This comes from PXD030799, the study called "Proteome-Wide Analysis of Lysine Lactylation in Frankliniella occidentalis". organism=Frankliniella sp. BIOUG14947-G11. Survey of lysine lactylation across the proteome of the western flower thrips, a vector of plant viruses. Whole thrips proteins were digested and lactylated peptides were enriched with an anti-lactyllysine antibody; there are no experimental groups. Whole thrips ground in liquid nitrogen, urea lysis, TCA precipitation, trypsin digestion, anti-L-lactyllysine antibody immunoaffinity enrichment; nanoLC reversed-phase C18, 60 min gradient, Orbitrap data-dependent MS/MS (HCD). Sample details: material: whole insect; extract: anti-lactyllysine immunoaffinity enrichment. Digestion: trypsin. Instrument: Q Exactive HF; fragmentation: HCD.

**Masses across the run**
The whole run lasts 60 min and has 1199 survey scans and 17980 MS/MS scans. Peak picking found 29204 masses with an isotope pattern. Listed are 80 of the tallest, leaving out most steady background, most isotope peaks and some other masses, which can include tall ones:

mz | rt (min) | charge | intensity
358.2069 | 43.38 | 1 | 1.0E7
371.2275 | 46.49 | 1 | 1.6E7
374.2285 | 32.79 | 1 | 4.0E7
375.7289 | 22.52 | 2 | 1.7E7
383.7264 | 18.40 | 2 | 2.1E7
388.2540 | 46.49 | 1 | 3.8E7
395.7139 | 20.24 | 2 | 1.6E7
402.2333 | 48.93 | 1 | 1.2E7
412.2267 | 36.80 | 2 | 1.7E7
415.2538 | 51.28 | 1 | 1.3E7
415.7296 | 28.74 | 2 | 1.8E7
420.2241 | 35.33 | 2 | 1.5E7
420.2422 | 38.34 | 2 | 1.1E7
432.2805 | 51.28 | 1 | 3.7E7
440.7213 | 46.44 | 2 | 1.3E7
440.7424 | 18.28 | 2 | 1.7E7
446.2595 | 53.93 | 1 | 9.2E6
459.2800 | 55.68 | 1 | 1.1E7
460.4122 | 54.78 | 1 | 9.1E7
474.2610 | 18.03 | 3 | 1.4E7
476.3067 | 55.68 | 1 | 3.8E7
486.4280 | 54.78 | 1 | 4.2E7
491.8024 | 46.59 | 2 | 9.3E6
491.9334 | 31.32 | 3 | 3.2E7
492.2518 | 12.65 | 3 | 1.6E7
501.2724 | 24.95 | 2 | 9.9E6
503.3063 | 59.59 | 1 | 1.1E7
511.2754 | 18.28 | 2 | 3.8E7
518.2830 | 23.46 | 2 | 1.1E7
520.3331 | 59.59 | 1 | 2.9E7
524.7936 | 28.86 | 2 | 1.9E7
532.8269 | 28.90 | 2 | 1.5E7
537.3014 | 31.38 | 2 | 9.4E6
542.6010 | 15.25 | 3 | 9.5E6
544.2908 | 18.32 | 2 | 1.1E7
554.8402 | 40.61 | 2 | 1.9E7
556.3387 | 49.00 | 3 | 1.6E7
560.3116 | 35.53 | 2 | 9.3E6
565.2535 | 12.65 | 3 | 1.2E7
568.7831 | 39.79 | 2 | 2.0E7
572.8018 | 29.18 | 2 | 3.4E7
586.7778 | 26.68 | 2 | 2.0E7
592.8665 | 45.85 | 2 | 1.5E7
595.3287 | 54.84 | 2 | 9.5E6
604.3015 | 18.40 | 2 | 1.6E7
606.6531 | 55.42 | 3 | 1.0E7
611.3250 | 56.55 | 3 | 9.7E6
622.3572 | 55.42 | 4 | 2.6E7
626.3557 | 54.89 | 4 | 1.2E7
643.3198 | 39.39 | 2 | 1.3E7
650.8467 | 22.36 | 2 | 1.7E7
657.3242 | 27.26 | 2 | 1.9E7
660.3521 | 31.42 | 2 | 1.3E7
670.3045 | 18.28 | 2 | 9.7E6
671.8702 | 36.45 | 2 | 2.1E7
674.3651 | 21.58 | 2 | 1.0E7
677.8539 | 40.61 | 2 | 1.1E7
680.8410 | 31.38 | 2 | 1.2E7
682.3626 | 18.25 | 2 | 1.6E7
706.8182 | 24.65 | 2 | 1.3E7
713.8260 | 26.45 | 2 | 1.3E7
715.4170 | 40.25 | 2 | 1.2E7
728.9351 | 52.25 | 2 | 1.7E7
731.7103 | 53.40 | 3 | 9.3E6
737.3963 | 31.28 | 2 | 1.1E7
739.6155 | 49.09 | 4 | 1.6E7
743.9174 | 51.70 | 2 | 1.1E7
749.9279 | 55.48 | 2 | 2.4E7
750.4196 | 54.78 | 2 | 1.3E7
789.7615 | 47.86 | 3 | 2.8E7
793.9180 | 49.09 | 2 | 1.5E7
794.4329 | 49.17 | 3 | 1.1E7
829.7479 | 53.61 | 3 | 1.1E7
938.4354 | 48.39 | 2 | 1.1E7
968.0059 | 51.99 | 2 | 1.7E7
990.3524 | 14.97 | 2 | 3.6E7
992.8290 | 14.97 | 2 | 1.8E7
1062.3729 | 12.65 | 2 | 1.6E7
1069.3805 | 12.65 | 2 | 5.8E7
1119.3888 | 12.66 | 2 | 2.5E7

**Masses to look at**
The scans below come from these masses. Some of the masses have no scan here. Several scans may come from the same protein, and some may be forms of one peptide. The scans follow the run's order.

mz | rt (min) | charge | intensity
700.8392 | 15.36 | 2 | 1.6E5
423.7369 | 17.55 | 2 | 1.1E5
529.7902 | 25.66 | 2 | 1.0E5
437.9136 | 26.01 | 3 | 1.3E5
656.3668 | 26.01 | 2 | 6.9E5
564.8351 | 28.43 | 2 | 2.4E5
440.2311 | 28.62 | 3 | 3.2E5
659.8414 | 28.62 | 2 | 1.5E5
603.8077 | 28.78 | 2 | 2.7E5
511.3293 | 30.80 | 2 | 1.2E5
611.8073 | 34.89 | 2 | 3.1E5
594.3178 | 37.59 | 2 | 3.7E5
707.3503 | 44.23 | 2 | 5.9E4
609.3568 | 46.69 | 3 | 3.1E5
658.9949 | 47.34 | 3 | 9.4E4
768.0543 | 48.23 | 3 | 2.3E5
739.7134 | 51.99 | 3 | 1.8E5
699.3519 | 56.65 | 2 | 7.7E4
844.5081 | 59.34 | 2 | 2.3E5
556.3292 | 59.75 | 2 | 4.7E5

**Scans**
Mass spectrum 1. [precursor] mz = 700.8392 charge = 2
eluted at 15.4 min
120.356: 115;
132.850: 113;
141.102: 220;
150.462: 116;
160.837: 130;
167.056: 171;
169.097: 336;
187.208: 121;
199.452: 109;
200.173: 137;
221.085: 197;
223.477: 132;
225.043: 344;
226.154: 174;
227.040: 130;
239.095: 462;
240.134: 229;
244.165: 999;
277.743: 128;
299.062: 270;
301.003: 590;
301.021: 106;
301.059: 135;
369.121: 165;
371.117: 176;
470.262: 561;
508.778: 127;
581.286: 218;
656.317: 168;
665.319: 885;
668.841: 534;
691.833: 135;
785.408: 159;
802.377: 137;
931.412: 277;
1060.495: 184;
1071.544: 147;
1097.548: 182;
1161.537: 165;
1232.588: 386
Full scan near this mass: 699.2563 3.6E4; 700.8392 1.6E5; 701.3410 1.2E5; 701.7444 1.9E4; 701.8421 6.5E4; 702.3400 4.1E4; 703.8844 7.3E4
Peak assignments: -
Interpretation: no confident match

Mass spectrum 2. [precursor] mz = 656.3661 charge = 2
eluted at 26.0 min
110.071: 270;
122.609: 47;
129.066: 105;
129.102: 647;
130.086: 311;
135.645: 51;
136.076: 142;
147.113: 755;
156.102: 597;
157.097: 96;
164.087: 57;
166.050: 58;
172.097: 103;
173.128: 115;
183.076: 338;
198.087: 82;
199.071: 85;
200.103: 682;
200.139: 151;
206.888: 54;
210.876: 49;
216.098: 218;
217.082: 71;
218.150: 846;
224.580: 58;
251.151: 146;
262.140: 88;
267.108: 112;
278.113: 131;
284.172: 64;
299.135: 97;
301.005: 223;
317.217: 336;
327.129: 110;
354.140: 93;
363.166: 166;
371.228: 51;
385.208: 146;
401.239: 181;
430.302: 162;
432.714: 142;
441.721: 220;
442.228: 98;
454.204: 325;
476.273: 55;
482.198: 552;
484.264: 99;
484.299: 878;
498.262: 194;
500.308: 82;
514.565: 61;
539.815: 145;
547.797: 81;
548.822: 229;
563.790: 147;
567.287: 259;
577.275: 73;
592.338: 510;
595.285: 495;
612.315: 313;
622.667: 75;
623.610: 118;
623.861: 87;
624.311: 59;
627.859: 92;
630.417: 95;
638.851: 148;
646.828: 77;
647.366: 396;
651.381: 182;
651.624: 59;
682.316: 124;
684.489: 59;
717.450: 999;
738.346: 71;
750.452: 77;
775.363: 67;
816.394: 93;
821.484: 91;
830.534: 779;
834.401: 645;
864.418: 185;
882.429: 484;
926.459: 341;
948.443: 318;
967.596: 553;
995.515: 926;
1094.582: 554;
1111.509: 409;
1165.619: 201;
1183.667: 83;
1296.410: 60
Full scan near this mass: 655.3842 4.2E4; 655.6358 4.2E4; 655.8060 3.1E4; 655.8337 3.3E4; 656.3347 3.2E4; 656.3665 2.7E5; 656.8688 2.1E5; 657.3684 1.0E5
Peak assignments: 110.071: imm. H; 129.066: b2; 129.102: y1-H2O; 130.086: y1-NH3; 147.113: y1; 198.087: b3-H2O; 199.071: internal SE-H2O; 200.139: y2-H2O; 216.098: b3; 217.082: internal SE; 218.150: y2; 251.151: internal HI; 267.108: internal EH; 317.217: y3; 327.129: b4-H2O; 354.140: internal SEH; 401.239: internal ISK(+72.02); 430.302: y4; 432.714: b8-H2O²⁺; 441.721: b8²⁺; 454.204: a5; 482.198: b5; 484.299: y8²⁺; 498.262: b9²⁺; 500.308: internal SK(+72.02)LV; 539.815: y9-H2O²⁺; 547.797: b10²⁺; 548.822: y9²⁺; 567.287: a6; 577.275: b6-H2O; 592.338: y10²⁺; 595.285: b6; 627.859: y11²⁺; 630.417: y5; 647.366: prec-H2O²⁺; 682.316: b7; 717.450: y6; 830.534: y7; 864.418: b8-H2O; 882.429: b8; 967.596: y8; 995.515: b9; 1094.582: b10; 1165.619: b11; 1183.667: y10
Interpretation: GASEHISK(+72.02)LVAK
P(correct): 90%

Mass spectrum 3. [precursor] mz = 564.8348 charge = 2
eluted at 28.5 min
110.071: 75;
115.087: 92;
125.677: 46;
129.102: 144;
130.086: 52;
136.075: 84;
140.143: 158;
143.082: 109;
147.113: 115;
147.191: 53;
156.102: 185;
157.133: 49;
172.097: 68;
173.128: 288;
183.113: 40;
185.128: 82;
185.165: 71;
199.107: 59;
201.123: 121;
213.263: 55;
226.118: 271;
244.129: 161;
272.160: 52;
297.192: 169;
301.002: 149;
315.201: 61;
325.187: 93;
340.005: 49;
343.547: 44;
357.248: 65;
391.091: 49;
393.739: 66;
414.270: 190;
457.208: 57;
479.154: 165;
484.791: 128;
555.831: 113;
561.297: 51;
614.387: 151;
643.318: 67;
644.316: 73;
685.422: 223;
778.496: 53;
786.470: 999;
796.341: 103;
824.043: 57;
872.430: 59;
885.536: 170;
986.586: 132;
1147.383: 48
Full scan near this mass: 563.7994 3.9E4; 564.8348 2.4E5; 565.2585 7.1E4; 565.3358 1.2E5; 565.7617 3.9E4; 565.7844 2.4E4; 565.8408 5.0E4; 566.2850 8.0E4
Peak assignments: 115.087: a2; 129.102: y1-H2O; 130.086: y1-NH3; 143.082: b2; 147.113: y1; 173.128: internal TV-CO; 183.113: internal TV-H2O; 201.123: internal TV; 226.118: b3-H2O; 244.129: b3; 272.160: internal AK(+72.02); 325.187: b4-H2O; 357.248: y3; 393.739: y7²⁺; 414.270: y4; 484.791: y9-H2O²⁺; 555.831: prec-H2O²⁺; 614.387: y5; 685.422: y6; 786.470: y7; 885.536: y8; 986.586: y9
Interpretation: AATVTAK(+72.02)GPLK
P(correct): 90%

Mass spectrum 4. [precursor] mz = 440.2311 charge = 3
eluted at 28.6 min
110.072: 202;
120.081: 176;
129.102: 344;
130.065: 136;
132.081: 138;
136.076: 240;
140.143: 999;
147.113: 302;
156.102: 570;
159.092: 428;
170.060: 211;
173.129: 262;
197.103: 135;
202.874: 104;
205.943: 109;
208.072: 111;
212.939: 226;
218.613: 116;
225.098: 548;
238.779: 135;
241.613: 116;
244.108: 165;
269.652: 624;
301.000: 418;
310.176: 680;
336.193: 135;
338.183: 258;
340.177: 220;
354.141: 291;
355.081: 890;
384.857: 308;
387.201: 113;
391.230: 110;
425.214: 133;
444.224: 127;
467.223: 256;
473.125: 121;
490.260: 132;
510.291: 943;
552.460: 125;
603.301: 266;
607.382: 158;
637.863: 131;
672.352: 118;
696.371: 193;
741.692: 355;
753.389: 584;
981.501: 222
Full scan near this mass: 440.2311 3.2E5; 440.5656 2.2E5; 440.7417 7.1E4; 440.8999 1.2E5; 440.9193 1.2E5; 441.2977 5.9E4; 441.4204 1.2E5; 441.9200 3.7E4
Peak assignments: 110.072: imm. H; 129.102: y1-H2O; 136.076: imm. Y; 147.113: y1; 159.092: imm. W; 173.129: a2; 310.176: y2; 338.183: b3; 340.177: y4-NH3²⁺; 354.141: internal SHE; 444.224: internal GWK(+72.02); 467.223: b4; 510.291: y3; 603.301: y9²⁺; 696.371: y4; 753.389: y5; 981.501: y7
Interpretation: LSHEVGWK(+72.02)YK
P(correct): 90%

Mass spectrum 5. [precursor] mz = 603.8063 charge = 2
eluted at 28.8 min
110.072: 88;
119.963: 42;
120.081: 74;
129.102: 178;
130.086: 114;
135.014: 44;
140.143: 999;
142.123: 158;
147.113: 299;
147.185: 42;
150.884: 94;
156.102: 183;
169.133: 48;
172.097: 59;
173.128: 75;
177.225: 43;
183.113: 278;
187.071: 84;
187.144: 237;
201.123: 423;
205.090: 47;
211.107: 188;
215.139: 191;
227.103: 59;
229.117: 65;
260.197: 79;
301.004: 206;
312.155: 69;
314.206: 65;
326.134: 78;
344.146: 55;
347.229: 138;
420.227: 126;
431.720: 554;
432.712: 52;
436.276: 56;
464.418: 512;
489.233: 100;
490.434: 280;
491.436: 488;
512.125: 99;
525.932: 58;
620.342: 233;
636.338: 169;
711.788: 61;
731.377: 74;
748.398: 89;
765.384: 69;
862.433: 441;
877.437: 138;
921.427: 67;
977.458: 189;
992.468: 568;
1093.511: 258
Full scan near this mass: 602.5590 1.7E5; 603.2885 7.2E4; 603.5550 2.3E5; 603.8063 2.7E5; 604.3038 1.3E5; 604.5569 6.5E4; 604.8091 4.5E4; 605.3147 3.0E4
Peak assignments: 129.102: y1-H2O; 130.086: y1-NH3; 147.113: y1; 187.144: a2; 215.139: b2; 312.155: b3-H2O; 347.229: y2; 620.342: y4; 731.377: y5-NH3; 748.398: y5; 877.437: y6; 992.468: y7; 1093.511: y8
Interpretation: LTDEQSWK(+72.02)K
P(correct): 90%

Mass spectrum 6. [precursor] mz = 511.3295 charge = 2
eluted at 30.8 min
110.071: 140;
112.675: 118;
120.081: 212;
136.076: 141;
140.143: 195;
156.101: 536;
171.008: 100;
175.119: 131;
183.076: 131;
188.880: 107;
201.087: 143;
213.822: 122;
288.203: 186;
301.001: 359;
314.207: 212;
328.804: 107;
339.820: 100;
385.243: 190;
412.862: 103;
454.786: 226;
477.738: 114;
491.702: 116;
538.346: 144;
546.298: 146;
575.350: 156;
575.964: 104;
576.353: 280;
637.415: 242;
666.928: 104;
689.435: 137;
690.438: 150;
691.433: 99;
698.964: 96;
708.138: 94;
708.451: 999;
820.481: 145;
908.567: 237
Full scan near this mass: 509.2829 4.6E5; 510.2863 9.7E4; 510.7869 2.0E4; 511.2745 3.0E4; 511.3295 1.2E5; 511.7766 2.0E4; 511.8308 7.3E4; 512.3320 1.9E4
Peak assignments: 110.071: imm. H; 175.119: y1; 288.203: y2; 314.207: b2; 385.243: b3; 454.786: y7²⁺; 538.346: y4; 637.415: y5; 708.451: y6; 908.567: y7
Interpretation: IK(+72.02)AVLHIR
P(correct): 90%

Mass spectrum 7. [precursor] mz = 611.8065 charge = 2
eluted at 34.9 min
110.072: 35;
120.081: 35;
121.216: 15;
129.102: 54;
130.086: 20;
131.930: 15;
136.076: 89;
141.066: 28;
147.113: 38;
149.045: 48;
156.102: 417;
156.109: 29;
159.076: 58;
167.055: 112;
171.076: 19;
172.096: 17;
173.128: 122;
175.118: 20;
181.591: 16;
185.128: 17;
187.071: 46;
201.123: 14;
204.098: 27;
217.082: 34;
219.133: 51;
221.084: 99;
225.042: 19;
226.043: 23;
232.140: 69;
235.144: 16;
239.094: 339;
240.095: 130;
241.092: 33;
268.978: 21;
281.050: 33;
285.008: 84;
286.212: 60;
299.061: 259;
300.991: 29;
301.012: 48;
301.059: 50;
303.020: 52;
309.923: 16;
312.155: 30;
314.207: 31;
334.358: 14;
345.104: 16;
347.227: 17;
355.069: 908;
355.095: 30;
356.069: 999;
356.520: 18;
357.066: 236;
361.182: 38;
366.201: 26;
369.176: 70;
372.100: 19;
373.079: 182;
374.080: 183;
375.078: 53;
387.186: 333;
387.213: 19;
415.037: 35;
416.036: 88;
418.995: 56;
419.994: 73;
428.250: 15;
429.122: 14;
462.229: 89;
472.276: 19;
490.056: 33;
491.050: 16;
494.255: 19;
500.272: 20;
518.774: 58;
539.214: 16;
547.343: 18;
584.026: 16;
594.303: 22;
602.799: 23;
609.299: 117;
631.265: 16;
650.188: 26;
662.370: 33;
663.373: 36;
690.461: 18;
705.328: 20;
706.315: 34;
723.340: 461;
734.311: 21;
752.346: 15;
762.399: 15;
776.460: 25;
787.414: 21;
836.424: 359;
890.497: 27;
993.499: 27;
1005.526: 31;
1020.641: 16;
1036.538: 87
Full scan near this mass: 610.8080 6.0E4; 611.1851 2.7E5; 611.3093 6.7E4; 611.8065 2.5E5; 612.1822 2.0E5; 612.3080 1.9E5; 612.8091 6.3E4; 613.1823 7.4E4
Peak assignments: 120.081: imm. F; 159.076: a2; 175.118: y1; 187.071: b2; 232.140: y2; 361.182: y3; 369.176: b3-H2O; 387.186: b3; 428.250: internal K(+72.02)IN; 462.229: y4; 472.276: a4; 500.272: b4; 518.774: y8²⁺; 602.799: prec-H2O²⁺; 609.299: y5; 705.328: y6-H2O; 706.315: y6-NH3; 723.340: y6; 836.424: y7; 1036.538: y8
Interpretation: GEK(+72.02)INFTEGR
P(correct): 90%

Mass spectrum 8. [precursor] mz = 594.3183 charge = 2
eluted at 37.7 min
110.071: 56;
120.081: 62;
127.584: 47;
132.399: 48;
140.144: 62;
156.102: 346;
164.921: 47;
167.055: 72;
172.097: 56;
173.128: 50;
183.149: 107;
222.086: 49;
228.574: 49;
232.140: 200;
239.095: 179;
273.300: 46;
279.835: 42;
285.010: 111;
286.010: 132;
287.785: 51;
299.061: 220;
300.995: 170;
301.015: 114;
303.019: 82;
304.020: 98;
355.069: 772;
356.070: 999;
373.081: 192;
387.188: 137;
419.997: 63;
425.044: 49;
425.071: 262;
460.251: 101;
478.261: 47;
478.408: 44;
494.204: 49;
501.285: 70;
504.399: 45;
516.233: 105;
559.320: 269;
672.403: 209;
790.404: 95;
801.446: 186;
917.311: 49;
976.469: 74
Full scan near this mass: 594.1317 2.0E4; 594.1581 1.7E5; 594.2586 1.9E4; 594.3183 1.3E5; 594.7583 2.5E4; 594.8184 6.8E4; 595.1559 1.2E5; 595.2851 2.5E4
Peak assignments: 232.140: y2; 387.188: b3; 460.251: y4; 501.285: y8²⁺; 516.233: b4; 559.320: y5; 672.403: y6; 801.446: y7
Interpretation: ADK(+72.02)EIVIDGR
P(correct): 90%

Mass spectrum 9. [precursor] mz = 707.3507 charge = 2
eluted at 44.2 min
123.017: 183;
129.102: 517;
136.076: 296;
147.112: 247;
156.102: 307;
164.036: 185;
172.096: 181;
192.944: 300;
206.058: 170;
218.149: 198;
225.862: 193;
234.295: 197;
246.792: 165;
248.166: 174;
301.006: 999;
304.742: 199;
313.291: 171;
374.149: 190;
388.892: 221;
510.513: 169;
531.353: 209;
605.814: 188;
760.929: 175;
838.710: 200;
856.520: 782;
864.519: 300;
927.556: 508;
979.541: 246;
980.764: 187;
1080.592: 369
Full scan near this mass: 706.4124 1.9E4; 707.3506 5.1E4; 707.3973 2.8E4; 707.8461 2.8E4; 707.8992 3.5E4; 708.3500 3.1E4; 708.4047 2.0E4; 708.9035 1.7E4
Peak assignments: 129.102: y1-H2O; 136.076: imm. Y; 147.112: y1; 218.149: y2; 531.353: y4; 864.519: y7; 979.541: y8; 1080.592: y9
Interpretation: DAM(+15.99)TDYAVK(+72.02)LAK
P(correct): 85%

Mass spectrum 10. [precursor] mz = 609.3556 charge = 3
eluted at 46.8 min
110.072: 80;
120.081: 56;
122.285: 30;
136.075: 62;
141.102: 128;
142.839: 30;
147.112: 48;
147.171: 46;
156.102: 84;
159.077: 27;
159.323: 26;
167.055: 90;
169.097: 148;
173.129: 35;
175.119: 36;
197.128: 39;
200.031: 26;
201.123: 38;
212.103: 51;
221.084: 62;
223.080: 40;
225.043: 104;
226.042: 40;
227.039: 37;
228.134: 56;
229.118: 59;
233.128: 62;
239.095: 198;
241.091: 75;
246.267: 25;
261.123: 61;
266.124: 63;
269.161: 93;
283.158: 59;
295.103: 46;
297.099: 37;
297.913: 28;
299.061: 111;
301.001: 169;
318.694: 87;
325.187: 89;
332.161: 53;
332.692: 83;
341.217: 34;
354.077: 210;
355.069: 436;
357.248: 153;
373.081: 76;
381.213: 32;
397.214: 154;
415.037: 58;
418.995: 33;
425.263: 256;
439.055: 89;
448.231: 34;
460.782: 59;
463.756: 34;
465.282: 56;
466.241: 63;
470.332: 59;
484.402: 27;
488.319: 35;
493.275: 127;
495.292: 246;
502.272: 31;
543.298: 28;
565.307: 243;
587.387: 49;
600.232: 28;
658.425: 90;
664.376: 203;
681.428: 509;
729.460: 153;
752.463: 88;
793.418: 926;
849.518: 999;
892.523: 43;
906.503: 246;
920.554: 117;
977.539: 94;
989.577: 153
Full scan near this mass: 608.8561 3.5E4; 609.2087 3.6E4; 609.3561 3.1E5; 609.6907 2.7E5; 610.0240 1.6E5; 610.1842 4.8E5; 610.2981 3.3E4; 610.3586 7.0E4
Peak assignments: 110.072: imm. H; 141.102: internal AP-CO; 147.112: y1; 169.097: internal AP; 201.123: internal VE-CO; 212.103: internal PN; 228.134: internal NL; 229.118: internal VE; 266.124: b2; 283.158: b4²⁺; 325.187: internal PNL; 332.692: b5²⁺; 341.217: y6²⁺; 357.248: y3; 397.214: b6²⁺; 425.263: y8²⁺; 448.231: b3-H2O; 460.782: y9²⁺; 466.241: b3; 470.332: y4; 493.275: internal PAPNL; 565.307: b4; 664.376: b5; 681.428: y6; 752.463: y7; 793.418: b6; 849.518: y8; 906.503: b7; 920.554: y9; 977.539: b8
Interpretation: HQK(+72.02)VVEIAPAPNLPIK
P(correct): 90%

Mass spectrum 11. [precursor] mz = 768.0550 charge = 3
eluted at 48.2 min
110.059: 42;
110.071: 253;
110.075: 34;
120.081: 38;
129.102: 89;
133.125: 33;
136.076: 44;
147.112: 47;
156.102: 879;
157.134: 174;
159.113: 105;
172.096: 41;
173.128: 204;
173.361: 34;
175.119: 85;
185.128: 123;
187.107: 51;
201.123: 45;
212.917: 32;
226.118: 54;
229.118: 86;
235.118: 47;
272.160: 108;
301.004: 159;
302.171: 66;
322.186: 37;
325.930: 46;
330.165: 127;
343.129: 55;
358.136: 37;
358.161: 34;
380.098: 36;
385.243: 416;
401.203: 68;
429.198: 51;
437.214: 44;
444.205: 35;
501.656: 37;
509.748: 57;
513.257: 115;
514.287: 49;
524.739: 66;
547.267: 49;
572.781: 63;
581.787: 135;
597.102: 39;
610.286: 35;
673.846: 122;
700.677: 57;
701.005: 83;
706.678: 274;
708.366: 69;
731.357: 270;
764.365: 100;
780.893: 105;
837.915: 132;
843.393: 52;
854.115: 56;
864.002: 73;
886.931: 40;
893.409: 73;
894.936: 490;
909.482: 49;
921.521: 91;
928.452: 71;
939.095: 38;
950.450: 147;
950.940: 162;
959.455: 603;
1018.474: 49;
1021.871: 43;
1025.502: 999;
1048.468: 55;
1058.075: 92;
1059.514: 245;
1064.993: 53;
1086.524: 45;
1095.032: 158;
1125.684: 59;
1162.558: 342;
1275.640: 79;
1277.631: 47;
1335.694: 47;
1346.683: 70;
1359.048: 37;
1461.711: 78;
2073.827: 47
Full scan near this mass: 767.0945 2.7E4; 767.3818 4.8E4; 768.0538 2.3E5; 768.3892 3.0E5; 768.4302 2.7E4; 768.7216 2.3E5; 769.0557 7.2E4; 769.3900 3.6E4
Peak assignments: 110.071: imm. H; 120.081: imm. F; 136.076: imm. Y; 157.134: a2; 173.128: internal LS-CO; 175.119: y1; 185.128: b2; 201.123: internal LS; 235.118: internal HP; 272.160: internal AK(+72.02); 302.171: internal K(+72.02)E-CO; 322.186: internal AIH; 330.165: internal K(+72.02)E; 358.136: internal ENN; 385.243: b3; 401.203: internal AK(+72.02)E; 437.214: internal DAIH; 444.205: internal K(+72.02)EN; 513.257: y9²⁺; 514.287: b4; 572.781: y10-H2O²⁺; 581.787: y10²⁺; 673.846: y12²⁺; 706.678: y18³⁺; 708.366: y6; 731.357: y13²⁺; 780.893: y14²⁺; 837.915: y15²⁺; 894.936: y16²⁺; 928.452: y8; 950.450: y17-H2O²⁺; 950.940: y17-NH3²⁺; 959.455: y17²⁺; 1025.502: y9; 1059.514: y18²⁺; 1086.524: y19-NH3²⁺; 1095.032: y19²⁺; 1162.558: y10; 1275.640: y11; 1346.683: y12; 1461.711: y13
Interpretation: IAK(+72.02)ENNVDAIHPGYGFLSER
P(correct): 90%

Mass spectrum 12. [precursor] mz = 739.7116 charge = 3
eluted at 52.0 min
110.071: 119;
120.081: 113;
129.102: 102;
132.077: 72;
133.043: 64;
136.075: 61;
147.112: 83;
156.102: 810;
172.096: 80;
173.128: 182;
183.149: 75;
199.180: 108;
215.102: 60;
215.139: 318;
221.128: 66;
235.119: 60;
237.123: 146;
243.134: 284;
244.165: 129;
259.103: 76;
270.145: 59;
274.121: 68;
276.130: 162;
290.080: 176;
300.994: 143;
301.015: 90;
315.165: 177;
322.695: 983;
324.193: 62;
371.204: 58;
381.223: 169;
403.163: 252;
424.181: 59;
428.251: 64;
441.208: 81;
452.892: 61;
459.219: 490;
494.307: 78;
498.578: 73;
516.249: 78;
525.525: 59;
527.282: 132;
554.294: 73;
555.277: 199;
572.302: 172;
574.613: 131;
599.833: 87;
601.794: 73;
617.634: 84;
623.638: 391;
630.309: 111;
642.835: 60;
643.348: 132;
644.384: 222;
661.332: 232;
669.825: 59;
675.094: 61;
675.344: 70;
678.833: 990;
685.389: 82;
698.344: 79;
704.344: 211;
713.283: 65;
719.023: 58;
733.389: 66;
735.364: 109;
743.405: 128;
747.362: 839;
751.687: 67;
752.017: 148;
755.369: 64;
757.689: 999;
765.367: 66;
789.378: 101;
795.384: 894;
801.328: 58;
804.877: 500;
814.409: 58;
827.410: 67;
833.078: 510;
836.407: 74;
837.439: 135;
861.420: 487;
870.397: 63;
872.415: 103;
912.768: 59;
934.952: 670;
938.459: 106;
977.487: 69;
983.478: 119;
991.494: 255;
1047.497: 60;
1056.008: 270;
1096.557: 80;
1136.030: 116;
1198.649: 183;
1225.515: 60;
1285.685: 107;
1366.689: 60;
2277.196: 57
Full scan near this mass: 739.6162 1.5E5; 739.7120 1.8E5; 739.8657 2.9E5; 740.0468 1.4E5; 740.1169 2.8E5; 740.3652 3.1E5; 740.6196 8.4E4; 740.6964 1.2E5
Peak assignments: 110.071: imm. H; 129.102: y1-H2O; 147.112: y1; 215.139: a2; 243.134: b2; 324.193: b3-H2O; 381.223: y3; 494.307: y4; 599.833: y10²⁺; 643.348: y11²⁺; 743.405: y12²⁺; 837.439: y14²⁺; 938.459: y16²⁺; 1198.649: y10; 1285.685: y11
Interpretation: ELVDSGMK(+72.02)SPDLEHILPHK
P(correct): 40%

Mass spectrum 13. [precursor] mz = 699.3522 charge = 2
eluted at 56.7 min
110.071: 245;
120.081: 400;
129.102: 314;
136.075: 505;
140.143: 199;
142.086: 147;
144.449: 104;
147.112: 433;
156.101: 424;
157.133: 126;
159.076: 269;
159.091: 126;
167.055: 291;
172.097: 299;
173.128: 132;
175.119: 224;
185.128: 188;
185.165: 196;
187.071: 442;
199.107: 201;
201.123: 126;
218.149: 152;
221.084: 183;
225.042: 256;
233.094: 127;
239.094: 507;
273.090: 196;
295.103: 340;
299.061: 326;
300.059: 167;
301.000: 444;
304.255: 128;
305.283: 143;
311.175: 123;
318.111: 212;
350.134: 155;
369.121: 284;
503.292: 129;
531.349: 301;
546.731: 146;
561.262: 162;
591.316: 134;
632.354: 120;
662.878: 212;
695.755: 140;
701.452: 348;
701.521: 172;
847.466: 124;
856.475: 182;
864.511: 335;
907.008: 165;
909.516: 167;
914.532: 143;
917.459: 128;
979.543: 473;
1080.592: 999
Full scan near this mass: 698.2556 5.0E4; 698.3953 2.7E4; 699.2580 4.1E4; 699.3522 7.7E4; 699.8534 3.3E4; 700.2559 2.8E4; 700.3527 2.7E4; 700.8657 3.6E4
Against scan 9, the neutral mass is about 16.00 Da lighter. Shared peaks include scan 9's y1, y2, y4, y7, y8 and y9.
Peak assignments: 129.102: y1-H2O; 136.075: imm. Y; 147.112: y1; 159.076: a2; 187.071: b2; 201.123: y2-NH3; 218.149: y2; 318.111: b3; 350.134: internal DYA; 531.349: y4; 701.452: y6; 864.511: y7; 979.543: y8; 1080.592: y9
Interpretation: DAMTDYAVK(+72.02)LAK
P(correct): 90%

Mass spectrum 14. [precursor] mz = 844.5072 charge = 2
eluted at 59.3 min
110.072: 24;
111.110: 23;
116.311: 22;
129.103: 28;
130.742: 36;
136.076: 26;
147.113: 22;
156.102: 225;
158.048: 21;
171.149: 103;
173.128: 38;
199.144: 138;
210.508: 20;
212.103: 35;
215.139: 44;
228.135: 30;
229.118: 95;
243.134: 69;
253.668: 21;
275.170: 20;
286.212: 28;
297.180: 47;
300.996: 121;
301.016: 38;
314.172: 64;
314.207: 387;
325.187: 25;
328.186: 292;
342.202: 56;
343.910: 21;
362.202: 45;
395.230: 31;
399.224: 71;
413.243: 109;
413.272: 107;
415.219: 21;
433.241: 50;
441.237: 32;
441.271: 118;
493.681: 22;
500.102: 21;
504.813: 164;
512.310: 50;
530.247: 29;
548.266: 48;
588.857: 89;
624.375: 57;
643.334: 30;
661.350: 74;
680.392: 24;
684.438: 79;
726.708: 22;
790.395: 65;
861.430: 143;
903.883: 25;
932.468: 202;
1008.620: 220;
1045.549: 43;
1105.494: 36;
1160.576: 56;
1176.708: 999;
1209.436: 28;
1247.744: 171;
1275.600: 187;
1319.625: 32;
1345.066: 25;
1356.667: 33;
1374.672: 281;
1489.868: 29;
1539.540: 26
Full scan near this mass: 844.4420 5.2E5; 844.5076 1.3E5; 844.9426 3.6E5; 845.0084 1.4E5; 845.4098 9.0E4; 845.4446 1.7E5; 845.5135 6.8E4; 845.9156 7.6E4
Peak assignments: 171.149: a2; 199.144: b2; 212.103: internal PN; 215.139: internal EI-CO; 228.135: internal NL; 229.118: internal VE; 243.134: internal EI; 286.212: internal IK(+72.02)-CO; 314.172: internal EIA; 314.207: internal IK(+72.02); 325.187: internal PNL; 328.186: b3; 342.202: internal VEI; 441.271: b4; 504.813: y8²⁺; 512.310: b5; 588.857: y10²⁺; 624.375: y11²⁺; 680.392: b7; 684.438: y5; 1008.620: y8; 1176.708: y10; 1247.744: y11; 1489.868: y13
Interpretation: VVEIAPAPNLPIK(+72.02)VR
P(correct): 35%

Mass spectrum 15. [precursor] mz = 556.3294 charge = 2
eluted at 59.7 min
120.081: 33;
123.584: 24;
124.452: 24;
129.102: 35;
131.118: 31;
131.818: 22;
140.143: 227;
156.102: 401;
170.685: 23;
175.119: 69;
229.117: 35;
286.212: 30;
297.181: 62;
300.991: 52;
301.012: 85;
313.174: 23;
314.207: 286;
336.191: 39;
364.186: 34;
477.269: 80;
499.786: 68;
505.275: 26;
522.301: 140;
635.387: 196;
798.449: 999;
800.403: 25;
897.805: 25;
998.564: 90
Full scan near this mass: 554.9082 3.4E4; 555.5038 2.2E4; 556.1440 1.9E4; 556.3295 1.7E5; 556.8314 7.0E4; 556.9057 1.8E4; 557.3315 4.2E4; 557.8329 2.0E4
Peak assignments: 120.081: imm. F; 175.119: y1; 286.212: a2; 297.181: b2-NH3; 314.207: b2; 336.191: internal K(+72.02)Y-CO; 364.186: internal K(+72.02)Y; 477.269: b3; 499.786: y7²⁺; 505.275: y4-NH3; 522.301: y4; 635.387: y5; 798.449: y6; 998.564: y7
Interpretation: LK(+72.02)YLSFLR
P(correct): 90%

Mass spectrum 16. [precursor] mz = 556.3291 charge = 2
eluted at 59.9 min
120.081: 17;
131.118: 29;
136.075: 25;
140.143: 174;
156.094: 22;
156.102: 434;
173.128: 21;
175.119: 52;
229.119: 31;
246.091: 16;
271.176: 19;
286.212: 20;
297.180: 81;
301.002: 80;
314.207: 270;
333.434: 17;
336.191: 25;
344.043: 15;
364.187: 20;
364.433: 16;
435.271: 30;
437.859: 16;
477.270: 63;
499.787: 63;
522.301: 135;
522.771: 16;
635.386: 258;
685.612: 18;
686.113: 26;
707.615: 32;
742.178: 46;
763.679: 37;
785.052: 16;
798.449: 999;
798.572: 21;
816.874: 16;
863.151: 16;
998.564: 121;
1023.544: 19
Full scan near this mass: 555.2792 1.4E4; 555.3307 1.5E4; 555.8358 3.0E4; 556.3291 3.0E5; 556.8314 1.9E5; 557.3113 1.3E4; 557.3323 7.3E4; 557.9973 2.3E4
The same precursor as scan 15 and at about the same time. Shared peaks include scan 15's b2, b3, y1, y4, y5, y6, y7 and y7²⁺.
Peak assignments: 120.081: imm. F; 136.075: imm. Y; 175.119: y1; 271.176: y2-NH3; 286.212: a2; 297.180: b2-NH3; 314.207: b2; 336.191: internal K(+72.02)Y-CO; 364.187: internal K(+72.02)Y; 435.271: y3; 477.270: b3; 499.787: y7²⁺; 522.301: y4; 635.386: y5; 798.449: y6; 998.564: y7
Interpretation: LK(+72.02)YLSFLR
P(correct): 90%

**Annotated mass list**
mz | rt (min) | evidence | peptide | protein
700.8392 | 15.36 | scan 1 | unlabelled | -
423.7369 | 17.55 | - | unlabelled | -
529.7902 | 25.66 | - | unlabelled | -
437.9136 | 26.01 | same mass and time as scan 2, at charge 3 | GASEHISK(+72.02)LVAK | Large ribosomal subunit protein uL13 (A0A6J1S646)
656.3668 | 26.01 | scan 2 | GASEHISK(+72.02)LVAK | Large ribosomal subunit protein uL13 (A0A6J1S646)
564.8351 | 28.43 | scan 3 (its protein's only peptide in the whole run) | AATVTAK(+72.02)GPLK | cAMP-dependent protein kinase type I regulatory subunit (A0A9C6XCY6) (rests on one peptide)
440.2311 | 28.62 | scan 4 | LSHEVGWK(+72.02)YK | Large ribosomal subunit protein uL13 (A0A6J1S646)
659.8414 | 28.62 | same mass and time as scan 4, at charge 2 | LSHEVGWK(+72.02)YK | Large ribosomal subunit protein uL13 (A0A6J1S646)
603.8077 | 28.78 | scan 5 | LTDEQSWK(+72.02)K | Glucose-6-phosphate isomerase (A0A6J1SQ90)
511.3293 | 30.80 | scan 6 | IK(+72.02)AVLHIR | Large ribosomal subunit protein uL13 (A0A6J1S646)
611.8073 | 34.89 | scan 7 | GEK(+72.02)INFTEGR | Glucose-6-phosphate isomerase (A0A6J1SQ90)
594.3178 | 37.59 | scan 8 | ADK(+72.02)EIVIDGR | Large ribosomal subunit protein uL13 (A0A6J1S646)
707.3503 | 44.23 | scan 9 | DAM(+15.99)TDYAVK(+72.02)LAK | Pyruvate carboxylase (A0A6J1S015)
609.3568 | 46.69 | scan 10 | HQK(+72.02)VVEIAPAPNLPIK | Pyruvate carboxylase (A0A6J1S015)
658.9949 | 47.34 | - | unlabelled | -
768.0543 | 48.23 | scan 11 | IAK(+72.02)ENNVDAIHPGYGFLSER | Pyruvate carboxylase (A0A6J1S015)
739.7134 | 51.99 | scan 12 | ELVDSGMK(+72.02)SPDLEHILPHK (only a guess) | Glucose-6-phosphate isomerase (A0A6J1SQ90), if the peptide is right
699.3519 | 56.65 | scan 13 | DAMTDYAVK(+72.02)LAK | Pyruvate carboxylase (A0A6J1S015)
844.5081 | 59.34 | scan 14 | VVEIAPAPNLPIK(+72.02)VR (only a guess) | Pyruvate carboxylase (A0A6J1S015), if the peptide is right
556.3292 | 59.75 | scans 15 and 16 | LK(+72.02)YLSFLR | Large ribosomal subunit protein uL13 (A0A6J1S646)

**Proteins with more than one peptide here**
- Scans 2, 4, 6, 8, 15 and 16: 5 peptides of Large ribosomal subunit protein uL13 (LOC113203942, A0A6J1S646, Frankliniella occidentalis). These scans cover residues 5-14, 54-61, 143-152, 164-171 and 182-193 of its 204 residues.
- Scans 5 and 7: 2 peptides of Glucose-6-phosphate isomerase (LOC113209585, A0A6J1SQ90, Frankliniella occidentalis). These scans cover residues 3-11 and 87-96 of its 552 residues. Scan 12 may belong here too.
- Scans 9, 10, 11 and 13: 3 peptides of Pyruvate carboxylase (LOC113202510, A0A6J1S015, Frankliniella occidentalis). These scans cover residues 103-122, 269-284 and 287-298 of its 1193 residues. Scan 14 may belong here too.